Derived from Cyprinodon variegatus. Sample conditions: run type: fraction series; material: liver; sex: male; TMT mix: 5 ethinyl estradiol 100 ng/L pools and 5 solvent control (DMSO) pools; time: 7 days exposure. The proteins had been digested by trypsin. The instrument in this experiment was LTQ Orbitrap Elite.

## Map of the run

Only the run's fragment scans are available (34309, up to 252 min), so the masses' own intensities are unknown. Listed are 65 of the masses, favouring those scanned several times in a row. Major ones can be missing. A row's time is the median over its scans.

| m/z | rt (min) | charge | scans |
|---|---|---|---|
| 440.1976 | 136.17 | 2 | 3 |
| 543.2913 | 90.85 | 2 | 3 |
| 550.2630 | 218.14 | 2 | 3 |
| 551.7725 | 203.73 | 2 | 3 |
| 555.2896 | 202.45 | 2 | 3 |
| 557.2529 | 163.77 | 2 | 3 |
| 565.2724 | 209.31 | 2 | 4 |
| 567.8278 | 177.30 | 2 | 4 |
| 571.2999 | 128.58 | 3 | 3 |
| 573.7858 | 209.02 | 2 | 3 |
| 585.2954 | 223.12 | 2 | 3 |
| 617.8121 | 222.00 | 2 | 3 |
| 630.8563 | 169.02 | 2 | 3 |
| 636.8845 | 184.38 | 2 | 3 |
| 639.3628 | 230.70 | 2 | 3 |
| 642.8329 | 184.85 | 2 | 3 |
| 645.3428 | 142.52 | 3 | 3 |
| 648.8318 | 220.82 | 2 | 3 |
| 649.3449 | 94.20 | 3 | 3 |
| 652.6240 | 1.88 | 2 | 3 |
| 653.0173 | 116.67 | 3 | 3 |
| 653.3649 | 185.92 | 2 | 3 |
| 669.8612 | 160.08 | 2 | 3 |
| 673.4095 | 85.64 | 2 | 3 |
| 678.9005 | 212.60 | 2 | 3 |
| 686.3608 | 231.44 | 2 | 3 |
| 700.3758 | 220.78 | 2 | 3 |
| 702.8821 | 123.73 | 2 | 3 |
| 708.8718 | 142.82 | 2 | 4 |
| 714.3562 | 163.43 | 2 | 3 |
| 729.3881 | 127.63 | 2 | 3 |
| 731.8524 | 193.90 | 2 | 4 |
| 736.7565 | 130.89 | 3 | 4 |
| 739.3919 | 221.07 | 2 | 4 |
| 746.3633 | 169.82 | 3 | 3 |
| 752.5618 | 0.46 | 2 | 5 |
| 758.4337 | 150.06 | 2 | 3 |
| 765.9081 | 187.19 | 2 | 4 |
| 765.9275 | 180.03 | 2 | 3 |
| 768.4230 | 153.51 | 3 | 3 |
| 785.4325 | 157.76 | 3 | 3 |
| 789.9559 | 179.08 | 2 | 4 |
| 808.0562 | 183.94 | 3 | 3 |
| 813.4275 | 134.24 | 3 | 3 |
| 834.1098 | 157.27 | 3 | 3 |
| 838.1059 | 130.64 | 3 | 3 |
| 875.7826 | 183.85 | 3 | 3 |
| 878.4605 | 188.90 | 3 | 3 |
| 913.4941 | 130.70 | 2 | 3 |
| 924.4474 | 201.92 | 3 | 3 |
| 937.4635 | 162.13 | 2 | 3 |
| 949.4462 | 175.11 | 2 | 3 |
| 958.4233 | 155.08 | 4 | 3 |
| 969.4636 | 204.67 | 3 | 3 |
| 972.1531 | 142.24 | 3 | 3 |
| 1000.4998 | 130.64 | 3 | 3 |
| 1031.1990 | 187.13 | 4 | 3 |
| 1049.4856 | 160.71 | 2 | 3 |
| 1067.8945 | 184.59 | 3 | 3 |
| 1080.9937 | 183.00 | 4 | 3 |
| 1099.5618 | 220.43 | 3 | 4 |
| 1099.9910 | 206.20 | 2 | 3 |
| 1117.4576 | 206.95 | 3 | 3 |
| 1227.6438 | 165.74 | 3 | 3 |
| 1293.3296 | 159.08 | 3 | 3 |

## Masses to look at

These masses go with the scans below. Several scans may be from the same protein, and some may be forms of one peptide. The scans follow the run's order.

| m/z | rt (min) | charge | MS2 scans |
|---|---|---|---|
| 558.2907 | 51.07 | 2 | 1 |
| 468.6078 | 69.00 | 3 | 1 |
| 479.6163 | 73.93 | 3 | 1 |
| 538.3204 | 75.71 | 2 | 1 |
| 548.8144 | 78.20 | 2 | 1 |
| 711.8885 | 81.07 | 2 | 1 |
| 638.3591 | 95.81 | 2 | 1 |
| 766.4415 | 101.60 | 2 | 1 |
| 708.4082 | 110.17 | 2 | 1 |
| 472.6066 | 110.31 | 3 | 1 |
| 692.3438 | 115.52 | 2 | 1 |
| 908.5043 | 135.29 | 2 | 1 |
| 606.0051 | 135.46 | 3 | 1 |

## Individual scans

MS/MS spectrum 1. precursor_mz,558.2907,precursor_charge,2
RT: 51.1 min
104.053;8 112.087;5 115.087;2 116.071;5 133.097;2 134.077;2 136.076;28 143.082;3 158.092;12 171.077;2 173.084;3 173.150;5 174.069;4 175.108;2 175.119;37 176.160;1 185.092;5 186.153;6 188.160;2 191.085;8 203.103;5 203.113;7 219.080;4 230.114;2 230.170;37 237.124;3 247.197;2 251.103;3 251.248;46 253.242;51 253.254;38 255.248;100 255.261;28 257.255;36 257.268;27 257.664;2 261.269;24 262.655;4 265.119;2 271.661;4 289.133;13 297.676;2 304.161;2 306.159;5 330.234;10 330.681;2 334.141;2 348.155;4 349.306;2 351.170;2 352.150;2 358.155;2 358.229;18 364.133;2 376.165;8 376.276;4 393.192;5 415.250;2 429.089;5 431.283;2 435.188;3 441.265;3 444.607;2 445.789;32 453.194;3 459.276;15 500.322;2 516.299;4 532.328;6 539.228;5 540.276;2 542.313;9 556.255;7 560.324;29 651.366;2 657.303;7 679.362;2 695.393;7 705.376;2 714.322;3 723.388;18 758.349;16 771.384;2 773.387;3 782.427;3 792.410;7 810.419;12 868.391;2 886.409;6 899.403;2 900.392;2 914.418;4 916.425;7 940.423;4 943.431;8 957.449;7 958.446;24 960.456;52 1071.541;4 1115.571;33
Assignment: [+229.1629]-QTTYSMR 0.99
Protein: Keratin 18a, tandem duplicate 1 (A0A3Q2DAG1) (or a close relative)
Marked peaks:
104.05  immonium M
112.09  immonium R-NH3
136.08  immonium Y
158.09  y_1-NH3+
175.12  y_1+
230.17  cleaved tag
289.13  y_2-NH3+
306.16  y_2+
330.23  a_1+
334.14  TYS-H2O internal
352.15  TYS internal
358.23  b_1+
376.17  y_3-NH3+
393.19  y_3+
431.28  a_2+
441.27  b_2-H2O+
459.28  b_2+
532.33  a_3+
539.23  y_4-NH3+
542.31  b_3-H2O+
556.26  y_4+
560.32  b_3+
657.30  y_5+
695.39  a_4+
705.38  b_4-H2O+
723.39  b_4+
758.35  y_6+
782.43  a_5+
792.41  b_5-H2O+
810.42  b_5+
1115.57  parent+

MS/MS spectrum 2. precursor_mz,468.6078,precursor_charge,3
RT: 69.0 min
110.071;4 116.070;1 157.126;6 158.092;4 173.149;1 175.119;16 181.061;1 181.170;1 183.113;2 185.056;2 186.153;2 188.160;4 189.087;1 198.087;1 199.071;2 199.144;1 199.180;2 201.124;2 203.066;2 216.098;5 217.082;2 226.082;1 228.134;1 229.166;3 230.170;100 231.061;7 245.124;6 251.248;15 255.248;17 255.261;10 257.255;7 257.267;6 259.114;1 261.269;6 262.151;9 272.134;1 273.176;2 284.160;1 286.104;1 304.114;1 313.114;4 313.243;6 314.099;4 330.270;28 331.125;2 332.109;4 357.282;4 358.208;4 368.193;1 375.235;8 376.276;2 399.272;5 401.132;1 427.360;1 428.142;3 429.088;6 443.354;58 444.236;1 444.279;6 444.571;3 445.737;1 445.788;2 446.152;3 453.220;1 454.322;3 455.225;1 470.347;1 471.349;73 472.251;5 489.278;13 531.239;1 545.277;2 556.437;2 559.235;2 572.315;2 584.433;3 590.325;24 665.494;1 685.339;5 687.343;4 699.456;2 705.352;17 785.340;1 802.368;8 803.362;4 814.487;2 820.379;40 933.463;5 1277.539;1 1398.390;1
Assignment: K[+229.1629]LIDDTNLSR 0.95
Protein: Keratin 18a, tandem duplicate 1 (A0A3Q2DAG1) (or a close relative)
Marked peaks:
158.09  y_1-NH3+
175.12  y_1+
183.11  LS-H2O internal
189.09  DT-CO internal
198.09  TN-H2O internal
199.07  DT-H2O internal
201.12  LS internal
203.07  DD-CO internal
216.10  TN internal
217.08  DT internal
228.13  NL internal
230.17  cleaved tag
231.06  DD internal
245.12  y_2-NH3+
262.15  y_2+
313.11  DTN-H2O internal
314.10  DDT-H2O internal
330.27  a_1+
331.13  DTN internal
332.11  DDT internal
358.21  y_3-NH3+
375.24  y_3+
443.35  a_2+
446.15  DDTN internal
454.32  b_2-NH3+
471.35  b_2+
472.25  y_4-NH3+
489.28  y_4+
556.44  a_3+
572.32  y_5-H2O+
584.43  b_3+
590.33  y_5+
687.34  y_6-H2O+
699.46  b_4+
705.35  y_6+
802.37  y_7-H2O+
814.49  b_5+
820.38  y_7+
933.46  y_8+

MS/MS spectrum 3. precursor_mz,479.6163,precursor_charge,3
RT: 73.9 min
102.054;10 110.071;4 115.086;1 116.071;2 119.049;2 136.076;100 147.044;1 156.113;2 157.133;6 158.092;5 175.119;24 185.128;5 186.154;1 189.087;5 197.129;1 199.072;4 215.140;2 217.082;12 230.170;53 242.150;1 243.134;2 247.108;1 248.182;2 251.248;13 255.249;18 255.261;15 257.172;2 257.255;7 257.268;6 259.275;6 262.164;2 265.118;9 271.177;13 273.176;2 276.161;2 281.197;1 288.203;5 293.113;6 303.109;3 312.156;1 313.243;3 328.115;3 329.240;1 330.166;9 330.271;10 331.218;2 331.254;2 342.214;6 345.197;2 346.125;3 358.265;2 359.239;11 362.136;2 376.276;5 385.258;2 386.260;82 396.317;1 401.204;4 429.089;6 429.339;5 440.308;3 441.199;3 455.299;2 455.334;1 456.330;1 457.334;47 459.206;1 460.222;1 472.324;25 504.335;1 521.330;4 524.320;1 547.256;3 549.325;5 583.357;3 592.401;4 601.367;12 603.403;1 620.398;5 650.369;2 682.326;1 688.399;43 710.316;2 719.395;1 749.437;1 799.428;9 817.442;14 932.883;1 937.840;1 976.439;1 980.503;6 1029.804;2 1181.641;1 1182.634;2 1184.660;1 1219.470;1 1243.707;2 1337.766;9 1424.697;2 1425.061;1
Assignment: VK[+229.1629]YESELAIR 0.99
Protein: Keratin 18a, tandem duplicate 1 (A0A3Q2DAG1) (or a close relative)
Marked peaks:
102.05  immonium E
136.08  immonium Y
157.13  LA-CO internal
158.09  y_1-NH3+
175.12  y_1+
185.13  LA internal
189.09  ES-CO internal
199.07  ES-H2O internal
215.14  EL-CO internal
217.08  ES internal
230.17  cleaved tag
243.13  EL internal
265.12  YE-CO internal
271.18  y_2-NH3+
288.20  y_2+
293.11  YE internal
312.16  SEL-H2O internal
328.12  ESE-H2O internal
330.17  SEL internal
342.21  y_3-NH3+
346.13  ESE internal
359.24  y_3+
401.20  SELA internal
429.34  a_2+
440.31  b_2-NH3+
455.30  y_4-NH3+
457.33  b_2+
459.21  ESEL internal
472.32  y_4+
521.33  K[+229.1629]Y internal
583.36  y_5-H2O+
592.40  a_3+
601.37  y_5+
620.40  b_3+
650.37  K[+229.1629]YE internal
688.40  y_6+
749.44  b_4+
799.43  y_7-H2O+
817.44  y_7+
980.50  y_8+
1337.77  y_9+

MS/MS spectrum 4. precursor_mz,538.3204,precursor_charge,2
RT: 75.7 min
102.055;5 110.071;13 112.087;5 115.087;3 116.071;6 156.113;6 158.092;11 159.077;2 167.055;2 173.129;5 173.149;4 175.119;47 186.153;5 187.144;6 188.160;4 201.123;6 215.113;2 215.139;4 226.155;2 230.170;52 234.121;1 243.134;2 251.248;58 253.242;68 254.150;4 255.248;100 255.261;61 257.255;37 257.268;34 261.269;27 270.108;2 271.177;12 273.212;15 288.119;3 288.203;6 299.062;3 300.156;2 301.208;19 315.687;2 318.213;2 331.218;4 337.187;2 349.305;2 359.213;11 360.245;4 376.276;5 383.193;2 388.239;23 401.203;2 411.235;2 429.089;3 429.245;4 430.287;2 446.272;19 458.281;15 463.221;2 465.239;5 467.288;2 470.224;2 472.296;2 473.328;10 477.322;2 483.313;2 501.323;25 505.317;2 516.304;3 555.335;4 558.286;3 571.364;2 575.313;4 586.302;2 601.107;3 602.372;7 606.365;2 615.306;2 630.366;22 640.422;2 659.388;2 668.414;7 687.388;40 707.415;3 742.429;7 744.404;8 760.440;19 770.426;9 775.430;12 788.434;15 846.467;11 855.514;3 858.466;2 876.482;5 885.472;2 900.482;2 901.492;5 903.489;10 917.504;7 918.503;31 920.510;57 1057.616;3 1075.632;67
Assignment: [+229.1629]-ASLEGTLR 0.99
Protein: Keratin 18a, tandem duplicate 1 (A0A3Q2DAG1) (or a close relative)
Marked peaks:
102.06  immonium E
112.09  immonium R-NH3
158.09  y_1-NH3+
175.12  y_1+
230.17  cleaved tag
270.11  EGT-H2O internal
271.18  y_2-NH3+
273.21  a_1+
288.12  EGT internal
288.20  y_2+
300.16  LEG internal
301.21  b_1+
360.25  a_2+
388.24  b_2+
401.20  LEGT internal
429.25  y_4-NH3+
446.27  y_4+
473.33  a_3+
483.31  b_3-H2O+
501.32  b_3+
558.29  y_5-NH3+
575.31  y_5+
602.37  a_4+
630.37  b_4+
659.39  a_5+
687.39  b_5+
760.44  a_6+
770.43  b_6-H2O+
775.43  y_7+
788.43  b_6+
1075.63  parent+

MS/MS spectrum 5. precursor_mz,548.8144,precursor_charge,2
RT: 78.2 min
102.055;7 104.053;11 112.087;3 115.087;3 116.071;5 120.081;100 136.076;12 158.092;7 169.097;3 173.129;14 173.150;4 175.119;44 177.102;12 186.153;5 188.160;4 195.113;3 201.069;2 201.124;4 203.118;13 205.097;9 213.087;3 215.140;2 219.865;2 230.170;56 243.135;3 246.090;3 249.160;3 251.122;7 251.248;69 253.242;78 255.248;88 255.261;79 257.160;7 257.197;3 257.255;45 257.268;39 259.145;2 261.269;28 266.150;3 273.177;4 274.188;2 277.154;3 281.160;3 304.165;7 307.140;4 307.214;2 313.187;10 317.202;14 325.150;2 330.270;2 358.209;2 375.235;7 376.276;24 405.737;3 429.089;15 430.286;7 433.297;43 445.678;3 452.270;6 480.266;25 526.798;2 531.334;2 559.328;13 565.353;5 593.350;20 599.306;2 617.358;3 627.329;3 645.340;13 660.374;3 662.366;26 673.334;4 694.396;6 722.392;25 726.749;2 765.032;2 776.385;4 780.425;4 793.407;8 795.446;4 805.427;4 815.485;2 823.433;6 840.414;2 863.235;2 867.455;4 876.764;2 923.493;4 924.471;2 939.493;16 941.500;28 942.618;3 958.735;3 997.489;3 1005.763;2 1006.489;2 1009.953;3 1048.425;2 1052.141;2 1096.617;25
Assignment: [+229.1629]-SYLETVR 0.98
Protein: Keratin 18a, tandem duplicate 1 (A0A3Q2DAG1) (or a close relative)
Marked peaks:
102.06  immonium E
112.09  immonium R-NH3
136.08  immonium Y
158.09  y_1-NH3+
175.12  y_1+
230.17  cleaved tag
257.16  y_2-NH3+
274.19  y_2+
317.20  b_1+
358.21  y_3-NH3+
375.24  y_3+
452.27  a_2+
480.27  b_2+
565.35  a_3+
593.35  b_3+
617.36  y_5+
694.40  a_4+
722.39  b_4+
780.43  y_6+
795.45  a_5+
805.43  b_5-H2O+
823.43  b_5+
1096.62  parent+

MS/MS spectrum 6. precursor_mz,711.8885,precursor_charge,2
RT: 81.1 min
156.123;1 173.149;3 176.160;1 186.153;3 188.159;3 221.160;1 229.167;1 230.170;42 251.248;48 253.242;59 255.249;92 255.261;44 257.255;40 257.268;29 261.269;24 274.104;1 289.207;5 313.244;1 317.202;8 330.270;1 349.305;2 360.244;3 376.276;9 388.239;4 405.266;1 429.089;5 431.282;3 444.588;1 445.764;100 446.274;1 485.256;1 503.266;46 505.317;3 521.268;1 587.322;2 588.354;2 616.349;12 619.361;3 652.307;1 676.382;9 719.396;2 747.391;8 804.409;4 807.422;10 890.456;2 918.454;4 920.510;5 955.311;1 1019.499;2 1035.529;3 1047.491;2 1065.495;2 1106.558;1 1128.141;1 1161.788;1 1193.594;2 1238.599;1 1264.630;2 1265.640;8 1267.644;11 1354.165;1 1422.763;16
Assignment: [+229.1629]-SADIMGNEK[+229.1629] 0.99
Protein: Keratin 18a, tandem duplicate 1 (A0A3Q2DAG1) (or a close relative)
Marked peaks:
230.17  cleaved tag
289.21  a_1+
317.20  b_1+
360.24  a_2+
376.28  y_1+
388.24  b_2+
485.26  b_3-H2O+
503.27  b_3+
505.32  y_2+
588.35  a_4+
616.35  b_4+
619.36  y_3+
676.38  y_4+
719.40  a_5+
747.39  b_5+
804.41  b_6+
807.42  y_5+
890.46  a_7+
918.45  b_7+
920.51  y_6+
1019.50  a_8+
1035.53  y_7+
1047.49  b_8+
1422.76  parent+

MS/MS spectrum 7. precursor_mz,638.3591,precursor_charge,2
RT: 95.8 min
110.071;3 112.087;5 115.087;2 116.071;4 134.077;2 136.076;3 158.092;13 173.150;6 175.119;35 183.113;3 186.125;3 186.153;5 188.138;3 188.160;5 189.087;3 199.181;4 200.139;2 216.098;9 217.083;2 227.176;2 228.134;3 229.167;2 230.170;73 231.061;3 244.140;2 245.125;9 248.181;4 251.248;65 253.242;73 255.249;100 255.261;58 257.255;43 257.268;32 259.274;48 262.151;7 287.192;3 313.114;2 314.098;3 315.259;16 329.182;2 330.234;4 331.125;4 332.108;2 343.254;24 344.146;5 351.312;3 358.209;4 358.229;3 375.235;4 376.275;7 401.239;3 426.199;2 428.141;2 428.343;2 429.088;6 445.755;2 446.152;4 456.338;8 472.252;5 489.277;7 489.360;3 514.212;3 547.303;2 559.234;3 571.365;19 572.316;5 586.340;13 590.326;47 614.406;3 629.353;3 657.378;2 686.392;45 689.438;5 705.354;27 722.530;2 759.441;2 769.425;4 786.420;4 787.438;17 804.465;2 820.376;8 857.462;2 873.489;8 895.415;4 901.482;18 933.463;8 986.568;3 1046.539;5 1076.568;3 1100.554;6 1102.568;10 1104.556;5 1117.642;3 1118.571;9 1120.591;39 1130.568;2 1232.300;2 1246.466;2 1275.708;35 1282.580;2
Against scan 2, the neutral mass is about 128.10 Da lighter. The peaks in common include scan 2's y_1+, y_2+, y_3+, y_4+, y_5+, y_6+, y_7+ and y_8+. Moved by the same mass: scan 2's b_2+ to 343.25 (b_1+ here), b_3+ to 456.34 (b_2+ here), b_4+ to 571.37 (b_3+ here), b_5+ to 686.39 (b_4+ here).
Assignment: [+229.1629]-LIDDTNLSR 0.99
Protein: Keratin 18a, tandem duplicate 1 (A0A3Q2DAG1) (or a close relative)
Marked peaks:
112.09  immonium R-NH3
158.09  y_1-NH3+
175.12  y_1+
230.17  cleaved tag
244.14  y_2-H2O+
245.13  y_2-NH3+
262.15  y_2+
313.11  DTN-H2O internal
314.10  DDT-H2O internal
315.26  a_1+
329.18  TNL internal
331.13  DTN internal
332.11  DDT internal
343.25  b_1+
344.15  IDD internal
358.21  y_3-NH3+
375.24  y_3+
428.34  a_2+
446.15  DDTN internal
456.34  b_2+
472.25  y_4-NH3+
489.28  y_4+
571.37  b_3+
572.32  y_5-H2O+
590.33  y_5+
629.35  parent-H2O++
686.39  b_4+
705.35  y_6+
759.44  a_5+
769.43  b_5-H2O+
787.44  b_5+
820.38  y_7+
873.49  a_6+
901.48  b_6+
933.46  y_8+
1275.71  parent+

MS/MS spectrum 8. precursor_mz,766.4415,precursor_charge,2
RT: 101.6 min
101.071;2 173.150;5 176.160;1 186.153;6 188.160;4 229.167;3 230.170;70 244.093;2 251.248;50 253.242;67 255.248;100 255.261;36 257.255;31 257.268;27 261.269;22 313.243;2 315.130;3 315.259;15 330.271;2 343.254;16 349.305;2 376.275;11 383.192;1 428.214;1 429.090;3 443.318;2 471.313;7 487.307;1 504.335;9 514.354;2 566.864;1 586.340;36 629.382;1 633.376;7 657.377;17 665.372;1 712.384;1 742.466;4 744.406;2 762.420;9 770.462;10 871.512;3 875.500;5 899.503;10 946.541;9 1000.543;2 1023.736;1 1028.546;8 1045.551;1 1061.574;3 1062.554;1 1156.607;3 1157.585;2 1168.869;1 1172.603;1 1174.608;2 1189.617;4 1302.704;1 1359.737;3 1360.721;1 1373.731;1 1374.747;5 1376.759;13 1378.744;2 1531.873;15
Assignment: [+229.1629]-LQDALEEQK[+229.1629] 0.99
Protein: Keratin 18a, tandem duplicate 1 (A0A3Q2DAG1) (or a close relative)
Marked peaks:
101.07  immonium Q
230.17  cleaved tag
315.13  QDA internal
315.26  a_1+
343.25  b_1+
376.28  y_1+
428.21  QDAL internal
443.32  a_2+
471.31  b_2+
487.31  y_2-NH3+
504.34  y_2+
586.34  b_3+
629.38  a_4+
633.38  y_3+
657.38  b_4+
742.47  a_5+
744.41  y_4-H2O+
762.42  y_4+
770.46  b_5+
871.51  a_6+
875.50  y_5+
899.50  b_6+
946.54  y_6+
1028.55  b_7+
1061.57  y_7+
1156.61  b_8+
1172.60  y_8-NH3+
1189.62  y_8+
1531.87  parent+

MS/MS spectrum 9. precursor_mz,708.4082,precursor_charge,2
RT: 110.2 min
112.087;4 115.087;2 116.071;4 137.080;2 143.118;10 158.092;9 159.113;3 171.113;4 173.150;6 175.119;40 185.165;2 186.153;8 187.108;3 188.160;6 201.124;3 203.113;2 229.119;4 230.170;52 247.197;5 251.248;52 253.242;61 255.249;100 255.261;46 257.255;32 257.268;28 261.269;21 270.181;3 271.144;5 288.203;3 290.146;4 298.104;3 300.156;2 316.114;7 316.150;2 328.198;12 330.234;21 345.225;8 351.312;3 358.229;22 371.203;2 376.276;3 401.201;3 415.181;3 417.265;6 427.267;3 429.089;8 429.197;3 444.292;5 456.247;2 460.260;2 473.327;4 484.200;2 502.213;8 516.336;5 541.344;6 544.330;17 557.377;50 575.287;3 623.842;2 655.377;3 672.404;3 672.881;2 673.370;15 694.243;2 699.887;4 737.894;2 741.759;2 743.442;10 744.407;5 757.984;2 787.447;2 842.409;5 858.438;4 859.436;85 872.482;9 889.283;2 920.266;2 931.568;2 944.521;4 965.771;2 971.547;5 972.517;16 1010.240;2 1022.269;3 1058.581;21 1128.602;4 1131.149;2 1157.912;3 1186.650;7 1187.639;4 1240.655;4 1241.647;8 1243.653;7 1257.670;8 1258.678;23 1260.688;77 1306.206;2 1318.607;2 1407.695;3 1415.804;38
Assignment: [+229.1629]-QSVEADIVGLR 0.99
Protein: Keratin 18a, tandem duplicate 1 (A0A3Q2DAG1) (or a close relative)
Marked peaks:
112.09  immonium R-NH3
158.09  y_1-NH3+
175.12  y_1+
230.17  cleaved tag
270.18  IVG internal
288.20  y_2+
298.10  EAD-H2O internal
300.16  VEA internal
316.11  EAD internal
316.15  SVE internal
328.20  y_3-NH3+
330.23  a_1+
345.23  y_3+
358.23  b_1+
415.18  VEAD internal
417.27  a_2+
427.27  y_4-NH3+
429.20  EADI internal
444.29  y_4+
516.34  a_3+
544.33  b_3+
557.38  y_5+
655.38  y_6-NH3+
672.40  y_6+
673.37  b_4+
699.89  parent-NH3++
743.44  y_7+
744.41  b_5+
842.41  b_6-NH3+
859.44  b_6+
872.48  y_8+
944.52  a_7+
971.55  y_9+
972.52  b_7+
1058.58  y_10+
1128.60  b_9+
1415.80  parent+

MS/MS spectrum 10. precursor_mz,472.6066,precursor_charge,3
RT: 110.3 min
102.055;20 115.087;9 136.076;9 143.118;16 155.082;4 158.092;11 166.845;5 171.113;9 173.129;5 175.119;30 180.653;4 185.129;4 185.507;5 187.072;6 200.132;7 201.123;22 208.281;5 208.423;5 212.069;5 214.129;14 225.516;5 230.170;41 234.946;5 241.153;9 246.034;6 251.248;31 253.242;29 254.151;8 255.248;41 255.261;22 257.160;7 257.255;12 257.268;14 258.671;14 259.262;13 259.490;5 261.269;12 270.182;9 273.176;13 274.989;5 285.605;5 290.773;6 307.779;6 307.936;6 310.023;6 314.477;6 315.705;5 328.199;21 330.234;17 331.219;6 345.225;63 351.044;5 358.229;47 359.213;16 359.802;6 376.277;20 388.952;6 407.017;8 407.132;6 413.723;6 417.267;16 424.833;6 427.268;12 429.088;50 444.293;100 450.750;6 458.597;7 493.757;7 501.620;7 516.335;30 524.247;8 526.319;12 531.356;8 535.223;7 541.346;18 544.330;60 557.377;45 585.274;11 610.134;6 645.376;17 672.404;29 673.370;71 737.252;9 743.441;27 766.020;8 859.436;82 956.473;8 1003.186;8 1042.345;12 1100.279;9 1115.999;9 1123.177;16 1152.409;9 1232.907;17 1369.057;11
Same neutral mass as scan 9, in a different charge state and at about the same time. Shared peaks include that scan's b_4+, b_6+, y_1+, y_3+, y_4+, y_5+, y_6+ and y_7+.
Assignment: [+229.1629]-QSVEADIVGLR 0.99
Protein: Keratin 18a, tandem duplicate 1 (A0A3Q2DAG1) (or a close relative)
Marked peaks:
102.06  immonium E
143.12  GL-CO internal
158.09  y_1-NH3+
171.11  GL internal
175.12  y_1+
187.07  AD internal
230.17  cleaved tag
270.18  IVG internal
328.20  y_3-NH3+
330.23  a_1+
345.23  y_3+
358.23  b_1+
417.27  a_2+
427.27  y_4-NH3+
444.29  y_4+
516.34  a_3+
526.32  b_3-H2O+
544.33  b_3+
557.38  y_5+
645.38  a_4+
672.40  y_6+
673.37  b_4+
743.44  y_7+
859.44  b_6+

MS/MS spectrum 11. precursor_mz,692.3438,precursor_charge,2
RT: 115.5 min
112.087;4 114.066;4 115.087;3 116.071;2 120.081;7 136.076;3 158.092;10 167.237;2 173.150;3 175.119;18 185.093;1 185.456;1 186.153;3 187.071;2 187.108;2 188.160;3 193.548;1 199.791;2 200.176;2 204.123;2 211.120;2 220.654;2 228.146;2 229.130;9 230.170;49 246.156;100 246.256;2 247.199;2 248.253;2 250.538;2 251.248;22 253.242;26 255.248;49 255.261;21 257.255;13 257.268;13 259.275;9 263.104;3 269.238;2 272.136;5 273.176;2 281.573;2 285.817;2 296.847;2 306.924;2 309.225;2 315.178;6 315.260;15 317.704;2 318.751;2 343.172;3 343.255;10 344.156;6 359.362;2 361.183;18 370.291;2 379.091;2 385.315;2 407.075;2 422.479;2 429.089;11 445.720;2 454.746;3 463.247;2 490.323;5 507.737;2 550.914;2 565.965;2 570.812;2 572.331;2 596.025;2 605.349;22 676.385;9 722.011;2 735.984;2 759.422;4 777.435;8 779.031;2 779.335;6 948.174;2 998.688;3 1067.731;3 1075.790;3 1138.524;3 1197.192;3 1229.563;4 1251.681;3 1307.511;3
Assignment: [+229.1629]-IFDATMDN[+0.9840]AR 0.99
Protein: Keratin 18a, tandem duplicate 1 (A0A3Q2DAG1) (or a close relative)
Marked peaks:
112.09  immonium R-NH3
120.08  immonium F
158.09  y_1-NH3+
175.12  y_1+
187.07  DA internal
228.15  y_2-H2O+
229.13  y_2-NH3+
230.17  cleaved tag
246.16  y_2+
263.10  FD internal
315.26  a_1+
343.17  y_3-H2O+
343.26  b_1+
344.16  y_3-NH3+
361.18  y_3+
490.32  b_2+
605.35  b_3+
676.39  b_4+
759.42  b_5-H2O+
777.44  b_5+
779.34  y_7+
1138.52  b_8+

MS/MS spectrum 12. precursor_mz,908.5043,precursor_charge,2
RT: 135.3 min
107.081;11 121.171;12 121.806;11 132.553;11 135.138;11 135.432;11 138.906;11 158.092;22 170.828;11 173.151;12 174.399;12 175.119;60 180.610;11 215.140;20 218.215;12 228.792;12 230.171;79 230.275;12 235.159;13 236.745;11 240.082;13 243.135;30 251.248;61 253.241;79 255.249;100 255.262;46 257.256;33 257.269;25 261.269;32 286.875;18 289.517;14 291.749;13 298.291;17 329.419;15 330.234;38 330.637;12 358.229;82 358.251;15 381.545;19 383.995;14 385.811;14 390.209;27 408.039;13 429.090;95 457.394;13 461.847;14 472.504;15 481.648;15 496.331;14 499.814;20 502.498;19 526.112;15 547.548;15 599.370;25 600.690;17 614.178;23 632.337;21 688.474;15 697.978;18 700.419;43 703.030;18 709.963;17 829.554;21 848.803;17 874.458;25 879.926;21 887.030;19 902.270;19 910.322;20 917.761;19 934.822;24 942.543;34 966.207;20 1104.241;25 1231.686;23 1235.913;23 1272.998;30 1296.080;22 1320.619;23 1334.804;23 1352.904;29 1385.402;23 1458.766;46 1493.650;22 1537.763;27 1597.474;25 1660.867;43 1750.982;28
Assignment: [+229.1629]-QLQTLEIELESQR 0.99
Protein: Keratin 18a, tandem duplicate 1 (A0A3Q2DAG1) (or a close relative)
Marked peaks:
158.09  y_1-NH3+
175.12  y_1+
230.17  cleaved tag
330.23  a_1+
358.23  b_1+
390.21  y_3+
599.37  b_3+
632.34  y_5+
700.42  b_4+
874.46  y_7+
942.54  b_6+
1458.77  y_12+

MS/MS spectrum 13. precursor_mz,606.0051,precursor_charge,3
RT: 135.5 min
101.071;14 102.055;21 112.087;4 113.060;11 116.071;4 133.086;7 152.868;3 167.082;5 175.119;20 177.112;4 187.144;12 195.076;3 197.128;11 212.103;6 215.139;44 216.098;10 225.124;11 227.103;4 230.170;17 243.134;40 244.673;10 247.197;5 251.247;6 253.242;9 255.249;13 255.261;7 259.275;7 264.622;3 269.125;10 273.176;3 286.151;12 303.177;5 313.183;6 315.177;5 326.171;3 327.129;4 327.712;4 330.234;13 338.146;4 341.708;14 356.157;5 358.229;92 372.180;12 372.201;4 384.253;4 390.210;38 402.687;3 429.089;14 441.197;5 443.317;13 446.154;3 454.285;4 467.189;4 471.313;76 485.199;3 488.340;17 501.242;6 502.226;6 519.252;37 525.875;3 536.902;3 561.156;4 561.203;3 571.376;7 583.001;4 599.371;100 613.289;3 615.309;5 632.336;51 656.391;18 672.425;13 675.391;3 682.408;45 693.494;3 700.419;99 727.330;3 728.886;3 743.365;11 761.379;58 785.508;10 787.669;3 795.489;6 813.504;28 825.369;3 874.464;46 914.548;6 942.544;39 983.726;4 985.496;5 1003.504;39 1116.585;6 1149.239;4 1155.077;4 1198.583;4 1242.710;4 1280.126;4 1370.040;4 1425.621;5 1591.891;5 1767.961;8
Same neutral mass as scan 12, in a different charge state and at about the same time. The peaks in common include scan 12's b_1+, b_3+, b_4+, b_6+, y_1+, y_3+, y_5+ and y_7+.
Assignment: [+229.1629]-QLQTLEIELESQR 0.99
Protein: Keratin 18a, tandem duplicate 1 (A0A3Q2DAG1) (or a close relative)
Marked peaks:
101.07  immonium Q
102.06  immonium E
112.09  immonium R-NH3
175.12  y_1+
187.14  TL-CO internal
197.13  TL-H2O internal
215.14  TL internal
216.10  SQ internal
225.12  LE-H2O internal
230.17  cleaved tag
243.13  LE internal
286.15  y_2-NH3+
303.18  y_2+
330.23  a_1+
358.23  b_1+
372.20  y_3-H2O+
390.21  y_3+
443.32  a_2+
454.29  b_2-NH3+
471.31  b_2+
501.24  y_4-H2O+
502.23  y_4-NH3+
519.25  y_4+
571.38  a_3+
599.37  b_3+
615.31  y_5-NH3+
632.34  y_5+
672.43  a_4+
682.41  b_4-H2O+
700.42  b_4+
743.37  y_6-H2O+
761.38  y_6+
785.51  a_5+
795.49  b_5-H2O+
813.50  b_5+
874.46  y_7+
914.55  a_6+
942.54  b_6+
985.50  y_8-H2O+
1003.50  y_8+
1116.59  y_9+

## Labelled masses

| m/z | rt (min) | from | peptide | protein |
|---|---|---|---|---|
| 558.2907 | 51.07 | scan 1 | [+229.1629]-QTTYSMR | Keratin 18a, tandem duplicate 1 (A0A3Q2DAG1) (or a close relative) |
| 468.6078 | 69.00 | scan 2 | K[+229.1629]LIDDTNLSR | Keratin 18a, tandem duplicate 1 (A0A3Q2DAG1) (or a close relative) |
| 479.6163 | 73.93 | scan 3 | VK[+229.1629]YESELAIR | Keratin 18a, tandem duplicate 1 (A0A3Q2DAG1) (or a close relative) |
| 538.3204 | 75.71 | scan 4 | [+229.1629]-ASLEGTLR | Keratin 18a, tandem duplicate 1 (A0A3Q2DAG1) (or a close relative) |
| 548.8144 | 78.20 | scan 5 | [+229.1629]-SYLETVR | Keratin 18a, tandem duplicate 1 (A0A3Q2DAG1) (or a close relative) |
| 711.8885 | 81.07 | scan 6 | [+229.1629]-SADIMGNEK[+229.1629] | Keratin 18a, tandem duplicate 1 (A0A3Q2DAG1) (or a close relative) |
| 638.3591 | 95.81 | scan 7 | [+229.1629]-LIDDTNLSR | Keratin 18a, tandem duplicate 1 (A0A3Q2DAG1) (or a close relative) |
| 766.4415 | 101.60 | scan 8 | [+229.1629]-LQDALEEQK[+229.1629] | Keratin 18a, tandem duplicate 1 (A0A3Q2DAG1) (or a close relative) |
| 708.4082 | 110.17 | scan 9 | [+229.1629]-QSVEADIVGLR | Keratin 18a, tandem duplicate 1 (A0A3Q2DAG1) (or a close relative) |
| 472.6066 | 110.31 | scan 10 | [+229.1629]-QSVEADIVGLR | Keratin 18a, tandem duplicate 1 (A0A3Q2DAG1) (or a close relative) |
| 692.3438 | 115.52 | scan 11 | [+229.1629]-IFDATMDN[+0.9840]AR | Keratin 18a, tandem duplicate 1 (A0A3Q2DAG1) (or a close relative) |
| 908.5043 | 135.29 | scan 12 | [+229.1629]-QLQTLEIELESQR | Keratin 18a, tandem duplicate 1 (A0A3Q2DAG1) (or a close relative) |
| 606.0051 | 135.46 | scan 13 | [+229.1629]-QLQTLEIELESQR | Keratin 18a, tandem duplicate 1 (A0A3Q2DAG1) (or a close relative) |

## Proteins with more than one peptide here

- Scans 1, 2, 3, 4, 5, 6, 7, 8, 9, 10, 11, 12 and 13: 11 peptides of Keratin 18a, tandem duplicate 1 (A0A3Q2DAG1). These scans cover residues 6-12, 79-87, 99-105, 146-155, 172-202, 308-320, 324-331 and 397-405 of its 434 residues.